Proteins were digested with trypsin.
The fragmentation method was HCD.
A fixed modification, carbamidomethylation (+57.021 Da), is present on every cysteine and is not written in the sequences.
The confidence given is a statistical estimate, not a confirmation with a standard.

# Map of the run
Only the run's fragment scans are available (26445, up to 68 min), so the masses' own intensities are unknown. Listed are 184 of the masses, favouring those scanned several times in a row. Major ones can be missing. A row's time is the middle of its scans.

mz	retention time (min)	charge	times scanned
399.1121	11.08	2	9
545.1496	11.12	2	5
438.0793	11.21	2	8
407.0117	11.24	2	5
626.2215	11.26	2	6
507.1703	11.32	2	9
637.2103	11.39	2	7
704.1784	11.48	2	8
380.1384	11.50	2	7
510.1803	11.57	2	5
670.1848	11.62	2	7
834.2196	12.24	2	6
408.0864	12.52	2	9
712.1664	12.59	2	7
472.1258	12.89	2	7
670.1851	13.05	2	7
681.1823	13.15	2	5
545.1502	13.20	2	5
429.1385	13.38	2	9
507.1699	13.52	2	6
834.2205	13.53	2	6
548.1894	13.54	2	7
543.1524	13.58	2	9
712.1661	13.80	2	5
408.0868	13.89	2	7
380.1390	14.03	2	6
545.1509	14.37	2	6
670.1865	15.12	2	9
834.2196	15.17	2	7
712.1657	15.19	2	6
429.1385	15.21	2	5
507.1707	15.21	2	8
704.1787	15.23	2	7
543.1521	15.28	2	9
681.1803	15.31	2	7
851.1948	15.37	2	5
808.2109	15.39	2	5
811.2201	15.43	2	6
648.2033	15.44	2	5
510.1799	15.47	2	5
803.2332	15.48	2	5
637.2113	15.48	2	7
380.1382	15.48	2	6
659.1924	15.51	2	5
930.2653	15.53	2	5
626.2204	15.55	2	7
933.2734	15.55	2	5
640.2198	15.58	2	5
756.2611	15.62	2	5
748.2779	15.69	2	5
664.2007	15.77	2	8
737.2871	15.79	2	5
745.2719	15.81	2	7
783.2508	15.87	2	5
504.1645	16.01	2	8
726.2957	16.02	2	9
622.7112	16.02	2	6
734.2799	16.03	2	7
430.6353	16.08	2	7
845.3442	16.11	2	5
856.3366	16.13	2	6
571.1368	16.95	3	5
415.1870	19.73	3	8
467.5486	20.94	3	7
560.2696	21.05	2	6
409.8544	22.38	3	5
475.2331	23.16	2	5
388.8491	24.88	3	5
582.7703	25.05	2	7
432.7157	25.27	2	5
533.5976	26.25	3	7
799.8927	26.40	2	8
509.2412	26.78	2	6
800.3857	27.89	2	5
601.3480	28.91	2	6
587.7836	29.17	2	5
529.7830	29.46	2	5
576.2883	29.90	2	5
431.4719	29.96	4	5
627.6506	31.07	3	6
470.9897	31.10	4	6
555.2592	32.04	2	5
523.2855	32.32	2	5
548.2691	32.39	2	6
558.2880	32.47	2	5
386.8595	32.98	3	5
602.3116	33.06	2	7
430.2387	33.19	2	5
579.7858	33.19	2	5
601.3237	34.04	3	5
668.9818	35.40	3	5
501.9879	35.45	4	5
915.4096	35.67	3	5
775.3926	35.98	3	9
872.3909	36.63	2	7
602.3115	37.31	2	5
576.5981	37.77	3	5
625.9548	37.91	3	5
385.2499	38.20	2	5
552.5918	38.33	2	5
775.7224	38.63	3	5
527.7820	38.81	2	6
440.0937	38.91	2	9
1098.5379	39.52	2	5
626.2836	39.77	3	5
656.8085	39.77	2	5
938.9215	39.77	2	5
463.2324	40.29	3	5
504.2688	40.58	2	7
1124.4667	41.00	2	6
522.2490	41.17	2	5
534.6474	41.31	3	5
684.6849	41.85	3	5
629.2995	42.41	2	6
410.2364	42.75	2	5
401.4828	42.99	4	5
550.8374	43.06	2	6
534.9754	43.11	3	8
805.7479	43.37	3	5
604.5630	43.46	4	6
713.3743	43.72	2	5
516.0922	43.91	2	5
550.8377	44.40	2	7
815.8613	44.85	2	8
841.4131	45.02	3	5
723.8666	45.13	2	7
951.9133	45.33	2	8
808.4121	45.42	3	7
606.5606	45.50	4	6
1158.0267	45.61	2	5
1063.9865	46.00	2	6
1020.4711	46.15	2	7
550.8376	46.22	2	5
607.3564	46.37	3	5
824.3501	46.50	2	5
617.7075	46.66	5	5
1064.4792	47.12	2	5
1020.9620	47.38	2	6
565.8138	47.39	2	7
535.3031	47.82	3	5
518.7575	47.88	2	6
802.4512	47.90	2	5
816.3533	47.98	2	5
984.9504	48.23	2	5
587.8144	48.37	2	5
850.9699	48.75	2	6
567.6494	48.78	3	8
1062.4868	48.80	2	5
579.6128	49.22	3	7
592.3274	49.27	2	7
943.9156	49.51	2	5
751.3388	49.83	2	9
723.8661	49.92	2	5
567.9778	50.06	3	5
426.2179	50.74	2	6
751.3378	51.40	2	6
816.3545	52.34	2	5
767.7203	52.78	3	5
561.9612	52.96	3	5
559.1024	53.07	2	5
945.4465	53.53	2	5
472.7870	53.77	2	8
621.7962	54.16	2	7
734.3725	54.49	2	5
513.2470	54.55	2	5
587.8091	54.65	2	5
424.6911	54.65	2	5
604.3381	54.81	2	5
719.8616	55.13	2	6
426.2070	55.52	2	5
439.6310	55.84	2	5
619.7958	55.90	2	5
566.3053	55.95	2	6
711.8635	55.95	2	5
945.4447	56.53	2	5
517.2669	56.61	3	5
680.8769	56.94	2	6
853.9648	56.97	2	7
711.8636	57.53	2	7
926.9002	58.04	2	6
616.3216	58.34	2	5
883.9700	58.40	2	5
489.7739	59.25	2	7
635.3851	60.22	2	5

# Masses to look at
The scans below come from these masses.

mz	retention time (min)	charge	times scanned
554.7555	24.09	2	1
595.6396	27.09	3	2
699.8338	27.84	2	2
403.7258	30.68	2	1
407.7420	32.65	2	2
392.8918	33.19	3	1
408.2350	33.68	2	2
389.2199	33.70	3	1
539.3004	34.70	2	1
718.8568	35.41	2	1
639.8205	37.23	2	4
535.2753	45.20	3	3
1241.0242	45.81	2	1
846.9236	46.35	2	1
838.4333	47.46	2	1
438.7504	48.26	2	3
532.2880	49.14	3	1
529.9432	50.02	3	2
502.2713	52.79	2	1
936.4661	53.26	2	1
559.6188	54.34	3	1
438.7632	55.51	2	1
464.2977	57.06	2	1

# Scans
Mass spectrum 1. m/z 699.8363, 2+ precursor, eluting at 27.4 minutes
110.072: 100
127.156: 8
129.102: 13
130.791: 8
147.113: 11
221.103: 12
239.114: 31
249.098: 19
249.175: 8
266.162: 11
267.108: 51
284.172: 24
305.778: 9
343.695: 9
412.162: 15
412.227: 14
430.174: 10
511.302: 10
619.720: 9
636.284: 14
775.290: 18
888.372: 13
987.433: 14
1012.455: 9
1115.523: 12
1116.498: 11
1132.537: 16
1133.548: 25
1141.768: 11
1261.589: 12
Annotation: 110.072 is Imm-H, 129.102 is y1-H2O, 147.113 is y1, 239.114 is a2, 249.098 is b2-H2O, 266.162 is y2-H2O, 267.108 is b2, 284.172 is y2, 412.162 is b3-H2O, 412.227 is y3, 430.174 is b3, 511.302 is y4, 775.290 is b6, 888.372 is b7, 987.433 is b8, 1115.523 is y9-NH3, 1261.589 is y10
Rank 1: HEYSEEIVQHK
Match confidence: very strong

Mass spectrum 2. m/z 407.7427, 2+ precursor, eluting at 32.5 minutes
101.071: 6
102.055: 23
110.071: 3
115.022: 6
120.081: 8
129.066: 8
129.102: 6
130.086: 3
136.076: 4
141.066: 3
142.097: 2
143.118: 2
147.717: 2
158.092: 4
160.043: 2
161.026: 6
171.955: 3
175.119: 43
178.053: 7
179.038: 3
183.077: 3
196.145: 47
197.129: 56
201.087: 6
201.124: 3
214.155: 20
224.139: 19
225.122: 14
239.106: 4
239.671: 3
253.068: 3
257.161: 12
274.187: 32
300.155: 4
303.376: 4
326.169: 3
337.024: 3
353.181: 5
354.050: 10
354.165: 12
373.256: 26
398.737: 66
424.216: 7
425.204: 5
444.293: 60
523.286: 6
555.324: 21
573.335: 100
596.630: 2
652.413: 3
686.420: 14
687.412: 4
Annotation: 101.071 is a1, 102.055 is Imm-E, 158.092 is y1-NH3, 175.119 is y1, 183.077 is internal-EA-H2O, 201.087 is internal-EA, 214.155 is a2, 224.139 is b2-H2O, 225.122 is b2-NH3, 257.161 is y2-NH3, 274.187 is y2, 300.155 is internal-EAV, 353.181 is b3-H2O, 354.165 is b3-NH3, 373.256 is y3, 398.737 is prec-H2O^2, 424.216 is b4-H2O, 425.204 is b4-NH3, 444.293 is y4, 523.286 is b5-H2O, 555.324 is y5-H2O, 573.335 is y5, 686.420 is y6
Rank 1: QLEAVVR
Match confidence: very strong

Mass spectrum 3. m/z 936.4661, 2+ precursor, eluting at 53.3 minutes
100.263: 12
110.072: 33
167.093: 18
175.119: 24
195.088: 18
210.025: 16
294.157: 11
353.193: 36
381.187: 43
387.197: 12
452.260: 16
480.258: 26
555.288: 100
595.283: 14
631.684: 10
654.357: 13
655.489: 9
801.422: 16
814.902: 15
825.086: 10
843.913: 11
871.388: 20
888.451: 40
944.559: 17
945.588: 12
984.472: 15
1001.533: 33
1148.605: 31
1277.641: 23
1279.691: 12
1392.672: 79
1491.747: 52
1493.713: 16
Annotation: 110.072 is Imm-H, 167.093 is internal-GH-CO, 175.119 is y1, 195.088 is internal-GH, 294.157 is internal-VGH, 353.193 is a4, 381.187 is b4, 387.197 is y3, 452.260 is a5, 480.258 is b5, 555.288 is y5, 595.283 is b6, 654.357 is y6, 801.422 is y7, 814.902 is y14^2, 871.388 is b8, 888.451 is y8, 984.472 is b9, 1001.533 is y9, 1148.605 is y10, 1277.641 is y11, 1392.672 is y12, 1491.747 is y13
Rank 1: SVGHVDEFLSFVPAPDR
Match confidence: very strong

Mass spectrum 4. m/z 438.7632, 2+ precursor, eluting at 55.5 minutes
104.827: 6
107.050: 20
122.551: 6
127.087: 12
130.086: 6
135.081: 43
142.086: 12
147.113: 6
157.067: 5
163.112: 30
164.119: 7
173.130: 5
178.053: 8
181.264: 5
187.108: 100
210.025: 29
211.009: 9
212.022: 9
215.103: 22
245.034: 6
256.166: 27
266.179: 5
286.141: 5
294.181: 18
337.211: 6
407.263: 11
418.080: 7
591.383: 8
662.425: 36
Annotation: 130.086 is y1-NH3, 147.113 is y1, 187.108 is a2, 215.103 is b2, 256.166 is internal-AAL, 286.141 is b3, 294.181 is y2, 407.263 is y3, 591.383 is y5, 662.425 is y6
Rank 1: DVAALLFK
Match confidence: very strong

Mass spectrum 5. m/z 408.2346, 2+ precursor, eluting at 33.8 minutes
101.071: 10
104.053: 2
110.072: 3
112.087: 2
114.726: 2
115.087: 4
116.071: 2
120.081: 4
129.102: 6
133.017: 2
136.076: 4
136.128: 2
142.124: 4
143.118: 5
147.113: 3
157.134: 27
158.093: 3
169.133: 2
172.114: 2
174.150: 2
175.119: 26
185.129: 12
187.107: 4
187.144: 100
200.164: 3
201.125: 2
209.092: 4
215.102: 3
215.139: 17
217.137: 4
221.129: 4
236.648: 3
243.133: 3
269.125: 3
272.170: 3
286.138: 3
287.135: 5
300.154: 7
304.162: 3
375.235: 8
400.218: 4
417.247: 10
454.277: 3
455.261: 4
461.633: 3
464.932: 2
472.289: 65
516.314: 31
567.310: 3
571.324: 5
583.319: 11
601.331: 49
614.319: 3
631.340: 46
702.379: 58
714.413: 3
Annotation: 112.087 is Imm-R-NH3, 157.134 is a2, 158.093 is y1-NH3, 175.119 is y1, 185.129 is b2, 286.138 is internal-ADV, 287.135 is y2-NH3, 300.154 is b3, 304.162 is y2, 400.218 is y3-NH3, 417.247 is y3, 516.314 is y4, 614.319 is y5-NH3, 631.340 is y5, 702.379 is y6
Rank 1: IADVIER
Match confidence: strong

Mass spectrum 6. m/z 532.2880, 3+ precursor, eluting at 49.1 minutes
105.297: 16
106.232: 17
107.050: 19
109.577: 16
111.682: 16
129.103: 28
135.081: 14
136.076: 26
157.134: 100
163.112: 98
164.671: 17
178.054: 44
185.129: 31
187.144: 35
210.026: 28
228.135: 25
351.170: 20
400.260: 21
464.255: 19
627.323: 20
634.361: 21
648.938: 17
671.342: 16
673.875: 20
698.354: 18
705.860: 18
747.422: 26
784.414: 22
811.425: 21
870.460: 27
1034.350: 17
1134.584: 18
Annotation: 129.103 is y1-H2O, 136.076 is Imm-Y, 157.134 is a2, 185.129 is b2, 351.170 is y3, 464.255 is y4, 627.323 is y5, 671.342 is b6, 698.354 is y6, 705.860 is y12^2, 784.414 is b7, 811.425 is y7
Rank 1: AIDQDKLLAYLGM[+15.9949]K
Match confidence: very strong

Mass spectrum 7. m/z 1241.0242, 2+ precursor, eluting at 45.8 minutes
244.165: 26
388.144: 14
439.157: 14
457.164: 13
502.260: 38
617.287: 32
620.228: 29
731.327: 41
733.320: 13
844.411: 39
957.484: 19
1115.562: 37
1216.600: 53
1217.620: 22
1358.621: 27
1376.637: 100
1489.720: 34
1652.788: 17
Annotation: -
Rank 1: unassigned

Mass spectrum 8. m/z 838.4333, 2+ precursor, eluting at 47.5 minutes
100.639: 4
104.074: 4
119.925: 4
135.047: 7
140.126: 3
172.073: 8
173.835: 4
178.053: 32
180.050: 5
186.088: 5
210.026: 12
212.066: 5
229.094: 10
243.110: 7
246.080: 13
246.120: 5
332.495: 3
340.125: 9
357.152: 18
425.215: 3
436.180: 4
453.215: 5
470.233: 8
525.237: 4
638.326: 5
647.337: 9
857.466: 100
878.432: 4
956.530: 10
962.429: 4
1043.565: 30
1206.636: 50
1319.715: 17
Annotation: 172.073 is b2, 186.088 is internal-GQ, 212.066 is b3-NH3, 229.094 is b3, 243.110 is internal-GGQ, 340.125 is b4-NH3, 357.152 is b4, 453.215 is b5-NH3, 470.233 is b5, 647.337 is y6, 857.466 is y8, 956.530 is y9, 1043.565 is y10, 1206.636 is y11, 1319.715 is y12
Rank 1: NGGQIYSVPIGGMVQR
Match confidence: very strong

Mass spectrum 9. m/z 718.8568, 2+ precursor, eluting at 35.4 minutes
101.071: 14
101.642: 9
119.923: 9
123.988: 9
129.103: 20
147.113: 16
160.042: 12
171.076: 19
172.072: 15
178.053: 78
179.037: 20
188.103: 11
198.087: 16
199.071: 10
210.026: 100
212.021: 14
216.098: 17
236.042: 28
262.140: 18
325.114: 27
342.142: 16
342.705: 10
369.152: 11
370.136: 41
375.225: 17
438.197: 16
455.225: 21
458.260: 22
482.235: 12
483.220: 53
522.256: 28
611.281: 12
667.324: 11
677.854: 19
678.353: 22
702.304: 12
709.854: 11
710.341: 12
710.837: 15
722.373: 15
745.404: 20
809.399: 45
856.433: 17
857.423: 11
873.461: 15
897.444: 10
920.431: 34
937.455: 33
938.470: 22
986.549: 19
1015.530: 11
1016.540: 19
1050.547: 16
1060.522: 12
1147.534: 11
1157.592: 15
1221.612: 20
Annotation: 101.071 is a1, 129.103 is y1-H2O, 147.113 is y1, 172.072 is internal-GN, 188.103 is a2, 198.087 is b2-H2O, 199.071 is b2-NH3, 216.098 is b2, 262.140 is y2, 369.152 is b4-H2O, 370.136 is b4-NH3, 375.225 is y3, 458.260 is y4-CH4SO, 482.235 is b5-H2O, 483.220 is b5-NH3, 522.256 is y4, 611.281 is b6-NH3, 709.854 is prec-H2O^2, 710.341 is prec-NH3^2, 710.837 is prec-NH3^2 M+1, 722.373 is y6, 745.404 is y7-CH4SO, 809.399 is y7, 873.461 is y8-CH4SO, 897.444 is b9-H2O, 920.431 is y8-NH3, 937.455 is y8, 986.549 is y9-CH4SO, 1050.547 is y9, 1221.612 is y11
Rank 1: QSGNIQSTVM[+15.9949]LDK
Match confidence: very strong

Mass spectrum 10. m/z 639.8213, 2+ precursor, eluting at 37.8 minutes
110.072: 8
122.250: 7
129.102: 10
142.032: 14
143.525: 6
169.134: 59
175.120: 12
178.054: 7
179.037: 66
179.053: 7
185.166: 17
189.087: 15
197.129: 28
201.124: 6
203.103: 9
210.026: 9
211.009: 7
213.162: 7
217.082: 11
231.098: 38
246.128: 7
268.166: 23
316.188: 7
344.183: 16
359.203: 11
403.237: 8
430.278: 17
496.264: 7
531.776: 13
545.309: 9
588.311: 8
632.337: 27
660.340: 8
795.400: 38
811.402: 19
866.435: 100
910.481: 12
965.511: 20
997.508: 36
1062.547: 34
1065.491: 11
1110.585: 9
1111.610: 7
Annotation: 175.120 is y1, 189.087 is a2, 217.082 is b2, 268.166 is internal-PVA, 430.278 is y4, 531.776 is y10^2, 545.309 is y5, 632.337 is y6, 795.400 is y7, 866.435 is y8, 965.511 is y9, 1062.547 is y10
Rank 1: SEPVAYSDAALR
Match confidence: very strong

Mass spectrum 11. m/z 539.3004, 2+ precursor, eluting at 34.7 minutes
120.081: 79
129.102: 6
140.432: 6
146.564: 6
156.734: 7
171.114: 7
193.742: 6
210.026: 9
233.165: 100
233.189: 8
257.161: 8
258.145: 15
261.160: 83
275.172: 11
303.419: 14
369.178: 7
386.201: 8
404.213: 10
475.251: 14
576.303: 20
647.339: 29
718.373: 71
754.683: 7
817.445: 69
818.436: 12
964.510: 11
Annotation: 120.081 is Imm-F, 129.102 is y1-H2O, 171.114 is internal-VA, 233.165 is a2, 257.161 is y2-H2O, 258.145 is y2-NH3, 261.160 is b2, 275.172 is y2, 386.201 is y3-H2O, 404.213 is y3, 475.251 is y4, 576.303 is y5, 647.339 is y6, 718.373 is y7, 817.445 is y8, 964.510 is y9
Rank 1: IFVAATAEQK
Match confidence: very strong

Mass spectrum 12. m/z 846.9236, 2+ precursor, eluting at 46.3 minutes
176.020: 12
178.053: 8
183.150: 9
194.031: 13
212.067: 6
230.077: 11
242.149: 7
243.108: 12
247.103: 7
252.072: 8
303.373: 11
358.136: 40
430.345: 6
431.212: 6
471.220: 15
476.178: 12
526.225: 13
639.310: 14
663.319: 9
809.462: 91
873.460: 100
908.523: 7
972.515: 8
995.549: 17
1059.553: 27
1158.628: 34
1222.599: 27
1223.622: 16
Annotation: 212.067 is b3-H2O, 230.077 is b3, 243.108 is internal-GGQ, 358.136 is b4, 471.220 is b5, 663.319 is y6, 809.462 is y8-CH4SO, 873.460 is y8, 972.515 is y9, 1059.553 is y10, 1158.628 is y11-CH4SO
Rank 1: N[+0.9840]GGQIYSVPIGGM[+15.9949]VQR
Match confidence: strong

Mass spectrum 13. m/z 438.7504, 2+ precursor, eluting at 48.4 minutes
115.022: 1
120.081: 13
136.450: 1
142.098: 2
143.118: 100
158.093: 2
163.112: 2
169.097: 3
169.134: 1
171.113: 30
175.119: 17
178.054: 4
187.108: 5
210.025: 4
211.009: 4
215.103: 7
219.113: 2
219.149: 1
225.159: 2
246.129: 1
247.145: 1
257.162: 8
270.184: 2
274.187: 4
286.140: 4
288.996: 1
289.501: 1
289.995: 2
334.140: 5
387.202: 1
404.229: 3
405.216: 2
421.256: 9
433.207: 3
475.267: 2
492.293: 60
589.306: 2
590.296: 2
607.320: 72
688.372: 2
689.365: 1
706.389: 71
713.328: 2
Annotation: 120.081 is Imm-F, 143.118 is a2, 158.093 is y1-NH3, 171.113 is b2, 175.119 is y1, 187.108 is internal-VD-CO, 215.103 is internal-VD, 219.113 is internal-AF, 219.149 is internal-FV-CO, 247.145 is internal-FV, 257.162 is y2-NH3, 270.184 is b3, 274.187 is y2, 286.140 is internal-VDA, 334.140 is internal-DAF, 404.229 is y3-NH3, 421.256 is y3, 433.207 is internal-VDAF, 475.267 is y4-NH3, 492.293 is y4, 589.306 is y5-H2O, 590.296 is y5-NH3, 607.320 is y5, 688.372 is y6-H2O, 689.365 is y6-NH3, 706.389 is y6
Rank 1: GIVDAFVR
Match confidence: very strong

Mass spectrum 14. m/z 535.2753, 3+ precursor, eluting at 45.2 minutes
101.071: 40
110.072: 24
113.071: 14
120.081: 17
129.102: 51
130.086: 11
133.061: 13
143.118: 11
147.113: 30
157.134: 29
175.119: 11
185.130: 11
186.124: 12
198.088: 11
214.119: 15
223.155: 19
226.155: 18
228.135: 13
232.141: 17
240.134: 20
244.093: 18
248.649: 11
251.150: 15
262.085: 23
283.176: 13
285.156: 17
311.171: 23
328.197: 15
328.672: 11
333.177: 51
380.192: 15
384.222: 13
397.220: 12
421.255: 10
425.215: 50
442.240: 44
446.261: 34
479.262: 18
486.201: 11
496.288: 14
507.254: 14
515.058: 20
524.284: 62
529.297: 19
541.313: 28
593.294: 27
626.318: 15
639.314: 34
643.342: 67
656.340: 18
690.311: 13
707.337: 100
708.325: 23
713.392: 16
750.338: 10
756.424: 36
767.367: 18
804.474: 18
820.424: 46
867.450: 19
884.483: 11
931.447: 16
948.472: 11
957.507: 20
Annotation: 101.071 is Imm-Q, 129.102 is y1-H2O, 130.086 is y1-NH3, 147.113 is y1, 186.124 is internal-NV-CO, 198.088 is b2-NH3, 214.119 is internal-NV, 228.135 is internal-LN, 244.093 is internal-DQ, 262.085 is internal-NM[+15.9949], 285.156 is internal-GLN, 311.171 is b3-NH3, 328.197 is b3, 328.672 is b6^2, 333.177 is y3, 384.222 is internal-GLNV, 425.215 is b4-NH3, 442.240 is b4, 446.261 is y4, 524.284 is b5-NH3, 529.297 is y5-CH4SO, 541.313 is b5, 593.294 is y5, 639.314 is b6-NH3, 643.342 is y6-CH4SO, 656.340 is b6, 690.311 is y6-NH3, 707.337 is y6, 756.424 is y7-CH4SO, 767.367 is b7-NH3, 820.424 is y7, 884.483 is y8-CH4SO, 931.447 is y8-NH3, 948.472 is y8
Rank 1: R[+0.9840]GLNVDQLNM[+15.9949]LGEK
Match confidence: very strong

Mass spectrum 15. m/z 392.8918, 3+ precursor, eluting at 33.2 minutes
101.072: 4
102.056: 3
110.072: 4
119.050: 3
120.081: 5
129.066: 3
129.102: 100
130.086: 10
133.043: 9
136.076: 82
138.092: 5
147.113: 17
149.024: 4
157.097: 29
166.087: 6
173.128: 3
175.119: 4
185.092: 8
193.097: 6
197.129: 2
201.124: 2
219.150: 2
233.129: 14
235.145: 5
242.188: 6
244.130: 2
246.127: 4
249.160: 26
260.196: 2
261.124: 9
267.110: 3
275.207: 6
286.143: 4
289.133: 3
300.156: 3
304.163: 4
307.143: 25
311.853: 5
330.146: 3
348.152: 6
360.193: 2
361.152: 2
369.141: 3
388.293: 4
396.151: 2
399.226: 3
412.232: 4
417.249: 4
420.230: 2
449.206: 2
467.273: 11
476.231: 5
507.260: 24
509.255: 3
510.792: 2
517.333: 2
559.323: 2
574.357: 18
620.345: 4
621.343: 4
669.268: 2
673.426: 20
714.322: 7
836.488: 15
Annotation: 102.056 is Imm-E, 129.102 is a2, 130.086 is y1-NH3, 136.076 is Imm-Y, 147.113 is y1, 157.097 is b2, 185.092 is internal-SP, 233.129 is internal-PY-CO, 242.188 is internal-LK, 244.130 is b3, 261.124 is internal-PY, 275.207 is y2, 286.143 is internal-VGE, 300.156 is internal-GEL, 311.853 is y8^3, 360.193 is internal-PYV, 388.293 is y3, 399.226 is internal-VGEL, 449.206 is internal-YVGE, 467.273 is y8^2, 510.792 is y9^2, 517.333 is y4, 574.357 is y5, 673.426 is y6, 836.488 is y7
Rank 1: GVSPYVGELKK
Match confidence: very strong

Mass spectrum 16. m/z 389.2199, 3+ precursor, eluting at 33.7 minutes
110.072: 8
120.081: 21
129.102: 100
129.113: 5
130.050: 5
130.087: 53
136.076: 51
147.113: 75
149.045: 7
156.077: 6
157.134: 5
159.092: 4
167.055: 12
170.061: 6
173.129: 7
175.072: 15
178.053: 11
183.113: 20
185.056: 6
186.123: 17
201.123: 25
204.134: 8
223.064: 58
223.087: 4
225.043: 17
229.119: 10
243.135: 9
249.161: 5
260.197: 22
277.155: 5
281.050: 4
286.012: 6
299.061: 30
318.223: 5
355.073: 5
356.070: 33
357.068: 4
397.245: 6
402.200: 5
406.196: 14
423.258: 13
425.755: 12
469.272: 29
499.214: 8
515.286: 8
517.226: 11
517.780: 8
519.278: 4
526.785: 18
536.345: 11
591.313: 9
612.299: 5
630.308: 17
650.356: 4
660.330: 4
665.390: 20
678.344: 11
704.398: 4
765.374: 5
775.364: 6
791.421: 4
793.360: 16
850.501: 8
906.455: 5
Annotation: 129.102 is y1-H2O, 130.087 is y1-NH3, 136.076 is Imm-Y, 147.113 is y1, 186.123 is internal-GK, 201.123 is a2, 229.119 is b2, 243.135 is internal-EL, 249.161 is internal-LY-CO, 260.197 is y2, 277.155 is internal-LY, 397.245 is y6^2, 402.200 is internal-SGKE, 406.196 is internal-ELY, 423.258 is y3, 425.755 is y7^2, 469.272 is y8^2, 517.780 is y9-H2O^2, 519.278 is internal-ELYI, 526.785 is y9^2, 536.345 is y4, 612.299 is b6-H2O, 630.308 is b6, 665.390 is y5, 850.501 is y7, 906.455 is b8
Rank 1: LDSGKELYIK
Match confidence: very strong

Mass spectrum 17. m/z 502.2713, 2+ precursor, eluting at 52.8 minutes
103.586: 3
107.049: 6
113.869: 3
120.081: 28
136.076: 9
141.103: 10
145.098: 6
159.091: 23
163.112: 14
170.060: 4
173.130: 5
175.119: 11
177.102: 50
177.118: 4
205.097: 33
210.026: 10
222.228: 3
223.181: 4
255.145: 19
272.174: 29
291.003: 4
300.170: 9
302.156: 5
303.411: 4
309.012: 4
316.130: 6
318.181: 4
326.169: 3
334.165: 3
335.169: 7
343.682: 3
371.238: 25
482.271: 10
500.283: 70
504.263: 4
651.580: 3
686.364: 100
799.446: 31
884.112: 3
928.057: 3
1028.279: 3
Annotation: 120.081 is Imm-F, 159.091 is Imm-W, 175.119 is y1, 177.102 is a2, 205.097 is b2, 255.145 is y2-NH3, 272.174 is y2, 300.170 is b3-H2O, 316.130 is internal-WE, 318.181 is b3, 326.169 is internal-EVP, 335.169 is y5-NH3^2, 343.682 is y5^2, 371.238 is y3, 482.271 is y4-H2O, 500.283 is y4, 504.263 is b4, 686.364 is y5, 799.446 is y6
Rank 1: GFLWEVPR
Match confidence: very strong

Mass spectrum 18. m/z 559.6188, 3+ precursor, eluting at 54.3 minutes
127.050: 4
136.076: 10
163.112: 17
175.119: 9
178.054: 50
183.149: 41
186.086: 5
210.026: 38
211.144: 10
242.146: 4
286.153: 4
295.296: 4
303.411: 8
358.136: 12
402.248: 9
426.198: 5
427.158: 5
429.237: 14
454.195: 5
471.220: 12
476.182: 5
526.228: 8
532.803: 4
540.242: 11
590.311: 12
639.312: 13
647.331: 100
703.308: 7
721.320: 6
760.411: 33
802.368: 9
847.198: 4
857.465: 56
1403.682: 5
Against scan 8, this peptide measures about 0.98 Da heavier. Shared peaks include that scan's y6 and y8. Shifted by that mass: scan 8's b4 to 358.136, b5 to 471.220.
Annotation: 136.076 is Imm-Y, 175.119 is y1, 183.149 is internal-PI-CO, 186.086 is internal-GQ, 211.144 is internal-PI, 286.153 is y2-NH3, 358.136 is b4, 402.248 is y3, 429.237 is y8^2, 454.195 is b5-NH3, 471.220 is b5, 590.311 is y5, 647.331 is y6, 703.308 is b7-H2O, 721.320 is b7, 760.411 is y7, 802.368 is b8-H2O, 857.465 is y8
Rank 1: N[+0.9840]GGQIYSVPIGGMVQR
Match confidence: strong

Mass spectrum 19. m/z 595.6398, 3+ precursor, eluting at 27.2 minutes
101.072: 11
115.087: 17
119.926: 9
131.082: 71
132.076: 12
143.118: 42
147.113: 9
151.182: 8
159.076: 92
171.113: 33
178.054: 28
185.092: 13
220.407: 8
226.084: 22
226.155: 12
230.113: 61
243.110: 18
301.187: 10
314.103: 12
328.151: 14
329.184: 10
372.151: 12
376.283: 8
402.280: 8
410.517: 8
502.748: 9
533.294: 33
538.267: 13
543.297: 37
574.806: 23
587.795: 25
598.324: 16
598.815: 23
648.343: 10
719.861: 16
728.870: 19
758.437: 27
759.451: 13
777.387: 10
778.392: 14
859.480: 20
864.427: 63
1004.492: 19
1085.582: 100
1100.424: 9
Annotation: 101.072 is Imm-Q, 131.082 is a2, 143.118 is internal-AV-CO, 147.113 is y1, 159.076 is b2, 171.113 is internal-AV, 226.155 is internal-PK, 230.113 is b3, 243.110 is internal-NQ, 301.187 is a4, 328.151 is internal-PET, 329.184 is b4, 372.151 is internal-ENQ, 533.294 is y5, 543.297 is y10^2, 598.324 is y11-H2O^2, 598.815 is y11-NH3^2, 719.861 is y13-H2O^2, 728.870 is y13^2, 758.437 is y7, 778.392 is y14^2, 859.480 is y8, 1085.582 is y10
Rank 1: SAAVENQPETPKPTTSK
Match confidence: very strong

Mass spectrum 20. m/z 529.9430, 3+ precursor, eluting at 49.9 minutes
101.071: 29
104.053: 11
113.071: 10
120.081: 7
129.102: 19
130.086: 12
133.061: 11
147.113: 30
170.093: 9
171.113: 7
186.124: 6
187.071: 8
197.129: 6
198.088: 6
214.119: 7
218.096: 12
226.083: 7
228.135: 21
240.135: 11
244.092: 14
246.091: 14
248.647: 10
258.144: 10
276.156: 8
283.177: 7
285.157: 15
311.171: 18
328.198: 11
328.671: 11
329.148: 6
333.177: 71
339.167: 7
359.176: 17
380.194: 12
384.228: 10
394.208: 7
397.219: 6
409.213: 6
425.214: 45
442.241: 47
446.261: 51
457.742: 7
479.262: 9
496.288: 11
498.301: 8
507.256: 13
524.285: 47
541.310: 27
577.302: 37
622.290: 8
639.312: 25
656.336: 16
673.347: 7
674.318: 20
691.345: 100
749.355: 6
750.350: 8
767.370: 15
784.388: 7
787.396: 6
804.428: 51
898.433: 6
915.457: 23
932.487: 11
Relative to scan 14, this peptide measures about 16.00 Da lighter. The peaks in common include scan 14's b3, b4, b5, b6, b6^2, y1, y3 and y4. Moved by the same mass: that scan's y5 to 577.302, y6 to 691.345, y7 to 804.428, y8 to 932.487.
Annotation: 101.071 is Imm-Q, 104.053 is Imm-M, 129.102 is y1-H2O, 130.086 is y1-NH3, 147.113 is y1, 171.113 is internal-GL, 186.124 is internal-NV-CO, 187.071 is internal-GE, 198.088 is b2-NH3, 214.119 is internal-NV, 218.096 is internal-NM-CO, 228.135 is internal-LN, 244.092 is internal-DQ, 246.091 is internal-NM, 258.144 is y2-H2O, 276.156 is y2, 285.157 is internal-GLN, 311.171 is b3-NH3, 328.198 is b3, 328.671 is b6^2, 329.148 is internal-NVD, 333.177 is y3, 359.176 is internal-LNM, 394.208 is y7-NH3^2, 425.214 is b4-NH3, 442.241 is b4, 446.261 is y4, 457.742 is y8-H2O^2, 524.285 is b5-NH3, 541.310 is b5, 577.302 is y5, 639.312 is b6-NH3, 656.336 is b6, 674.318 is y6-NH3, 691.345 is y6, 767.370 is b7-NH3, 784.388 is b7, 787.396 is y7-NH3, 804.428 is y7, 915.457 is y8-NH3, 932.487 is y8
Rank 1: R[+0.9840]GLNVDQLNMLGEK
Match confidence: strong

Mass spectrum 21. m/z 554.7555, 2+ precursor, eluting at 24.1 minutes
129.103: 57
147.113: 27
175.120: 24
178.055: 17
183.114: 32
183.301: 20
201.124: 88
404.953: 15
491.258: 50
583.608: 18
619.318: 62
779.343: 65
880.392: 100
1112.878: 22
Annotation: 175.120 is y1, 201.124 is a2, 491.258 is y4, 619.318 is y5, 779.343 is y6, 880.392 is y7
Rank 1: EVTCQSQTR
Match confidence: very strong

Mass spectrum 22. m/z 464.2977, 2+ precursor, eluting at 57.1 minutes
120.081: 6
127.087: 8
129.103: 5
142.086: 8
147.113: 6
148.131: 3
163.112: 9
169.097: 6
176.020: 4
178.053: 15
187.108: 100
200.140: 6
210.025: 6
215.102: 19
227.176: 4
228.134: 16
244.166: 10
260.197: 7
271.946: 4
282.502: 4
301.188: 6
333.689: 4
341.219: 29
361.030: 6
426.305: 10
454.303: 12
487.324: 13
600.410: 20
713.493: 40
Annotation: 129.103 is y1-H2O, 147.113 is y1, 187.108 is a2, 200.140 is internal-LN-CO, 215.102 is b2, 227.176 is internal-LL, 228.134 is internal-LN, 244.166 is y4^2, 260.197 is y2, 341.219 is internal-LLN, 454.303 is internal-LLNI, 487.324 is y4, 600.410 is y5, 713.493 is y6
Rank 1: DVLLNILK
Match confidence: very strong

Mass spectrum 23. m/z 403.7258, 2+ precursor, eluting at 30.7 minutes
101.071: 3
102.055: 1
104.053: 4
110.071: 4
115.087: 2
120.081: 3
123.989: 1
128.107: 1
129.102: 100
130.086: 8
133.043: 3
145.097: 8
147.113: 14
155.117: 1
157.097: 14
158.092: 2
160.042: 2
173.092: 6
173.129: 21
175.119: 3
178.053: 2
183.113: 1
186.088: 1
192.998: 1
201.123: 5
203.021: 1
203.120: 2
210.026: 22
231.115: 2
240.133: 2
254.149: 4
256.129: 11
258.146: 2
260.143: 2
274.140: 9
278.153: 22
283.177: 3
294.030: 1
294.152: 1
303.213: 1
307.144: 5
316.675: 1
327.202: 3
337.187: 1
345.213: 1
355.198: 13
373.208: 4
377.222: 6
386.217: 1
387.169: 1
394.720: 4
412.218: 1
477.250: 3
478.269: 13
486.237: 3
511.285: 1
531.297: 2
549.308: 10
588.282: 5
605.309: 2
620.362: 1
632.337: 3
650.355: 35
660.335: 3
Annotation: 104.053 is Imm-M, 129.102 is a2, 130.086 is y1-NH3, 145.097 is internal-TA-CO, 147.113 is y1, 157.097 is b2, 173.092 is internal-TA, 173.129 is internal-VT-CO, 183.113 is internal-VT-H2O, 201.123 is internal-VT, 203.120 is internal-VM-CO, 231.115 is internal-VM, 240.133 is b3-H2O, 256.129 is internal-TAT-H2O, 258.146 is b3, 260.143 is y2-H2O, 274.140 is internal-TAT, 278.153 is y2, 316.675 is y6-H2O^2, 373.208 is internal-VTAT, 377.222 is y3, 394.720 is prec-H2O^2, 412.218 is b5-H2O, 478.269 is y4, 511.285 is b6-H2O, 531.297 is y5-H2O, 549.308 is y5, 650.355 is y6, 660.335 is b7
Rank 1: GVTATVMK
Match confidence: very strong

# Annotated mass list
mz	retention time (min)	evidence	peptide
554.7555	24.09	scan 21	EVTCQSQTR
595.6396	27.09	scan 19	SAAVENQPETPKPTTSK
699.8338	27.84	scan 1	HEYSEEIVQHK
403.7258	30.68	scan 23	GVTATVMK
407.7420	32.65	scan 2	QLEAVVR
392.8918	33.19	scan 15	GVSPYVGELKK
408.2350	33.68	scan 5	IADVIER
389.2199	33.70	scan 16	LDSGKELYIK
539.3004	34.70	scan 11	IFVAATAEQK
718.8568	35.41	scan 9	QSGNIQSTVM[+15.9949]LDK
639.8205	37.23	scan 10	SEPVAYSDAALR
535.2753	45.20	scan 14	R[+0.9840]GLNVDQLNM[+15.9949]LGEK
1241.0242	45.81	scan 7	unlabelled
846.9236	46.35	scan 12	N[+0.9840]GGQIYSVPIGGM[+15.9949]VQR
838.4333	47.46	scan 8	NGGQIYSVPIGGMVQR
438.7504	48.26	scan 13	GIVDAFVR
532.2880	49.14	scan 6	AIDQDKLLAYLGM[+15.9949]K
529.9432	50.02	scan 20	R[+0.9840]GLNVDQLNMLGEK
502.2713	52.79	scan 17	GFLWEVPR
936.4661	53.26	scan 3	SVGHVDEFLSFVPAPDR
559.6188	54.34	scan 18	N[+0.9840]GGQIYSVPIGGMVQR
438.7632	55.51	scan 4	DVAALLFK
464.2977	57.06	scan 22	DVLLNILK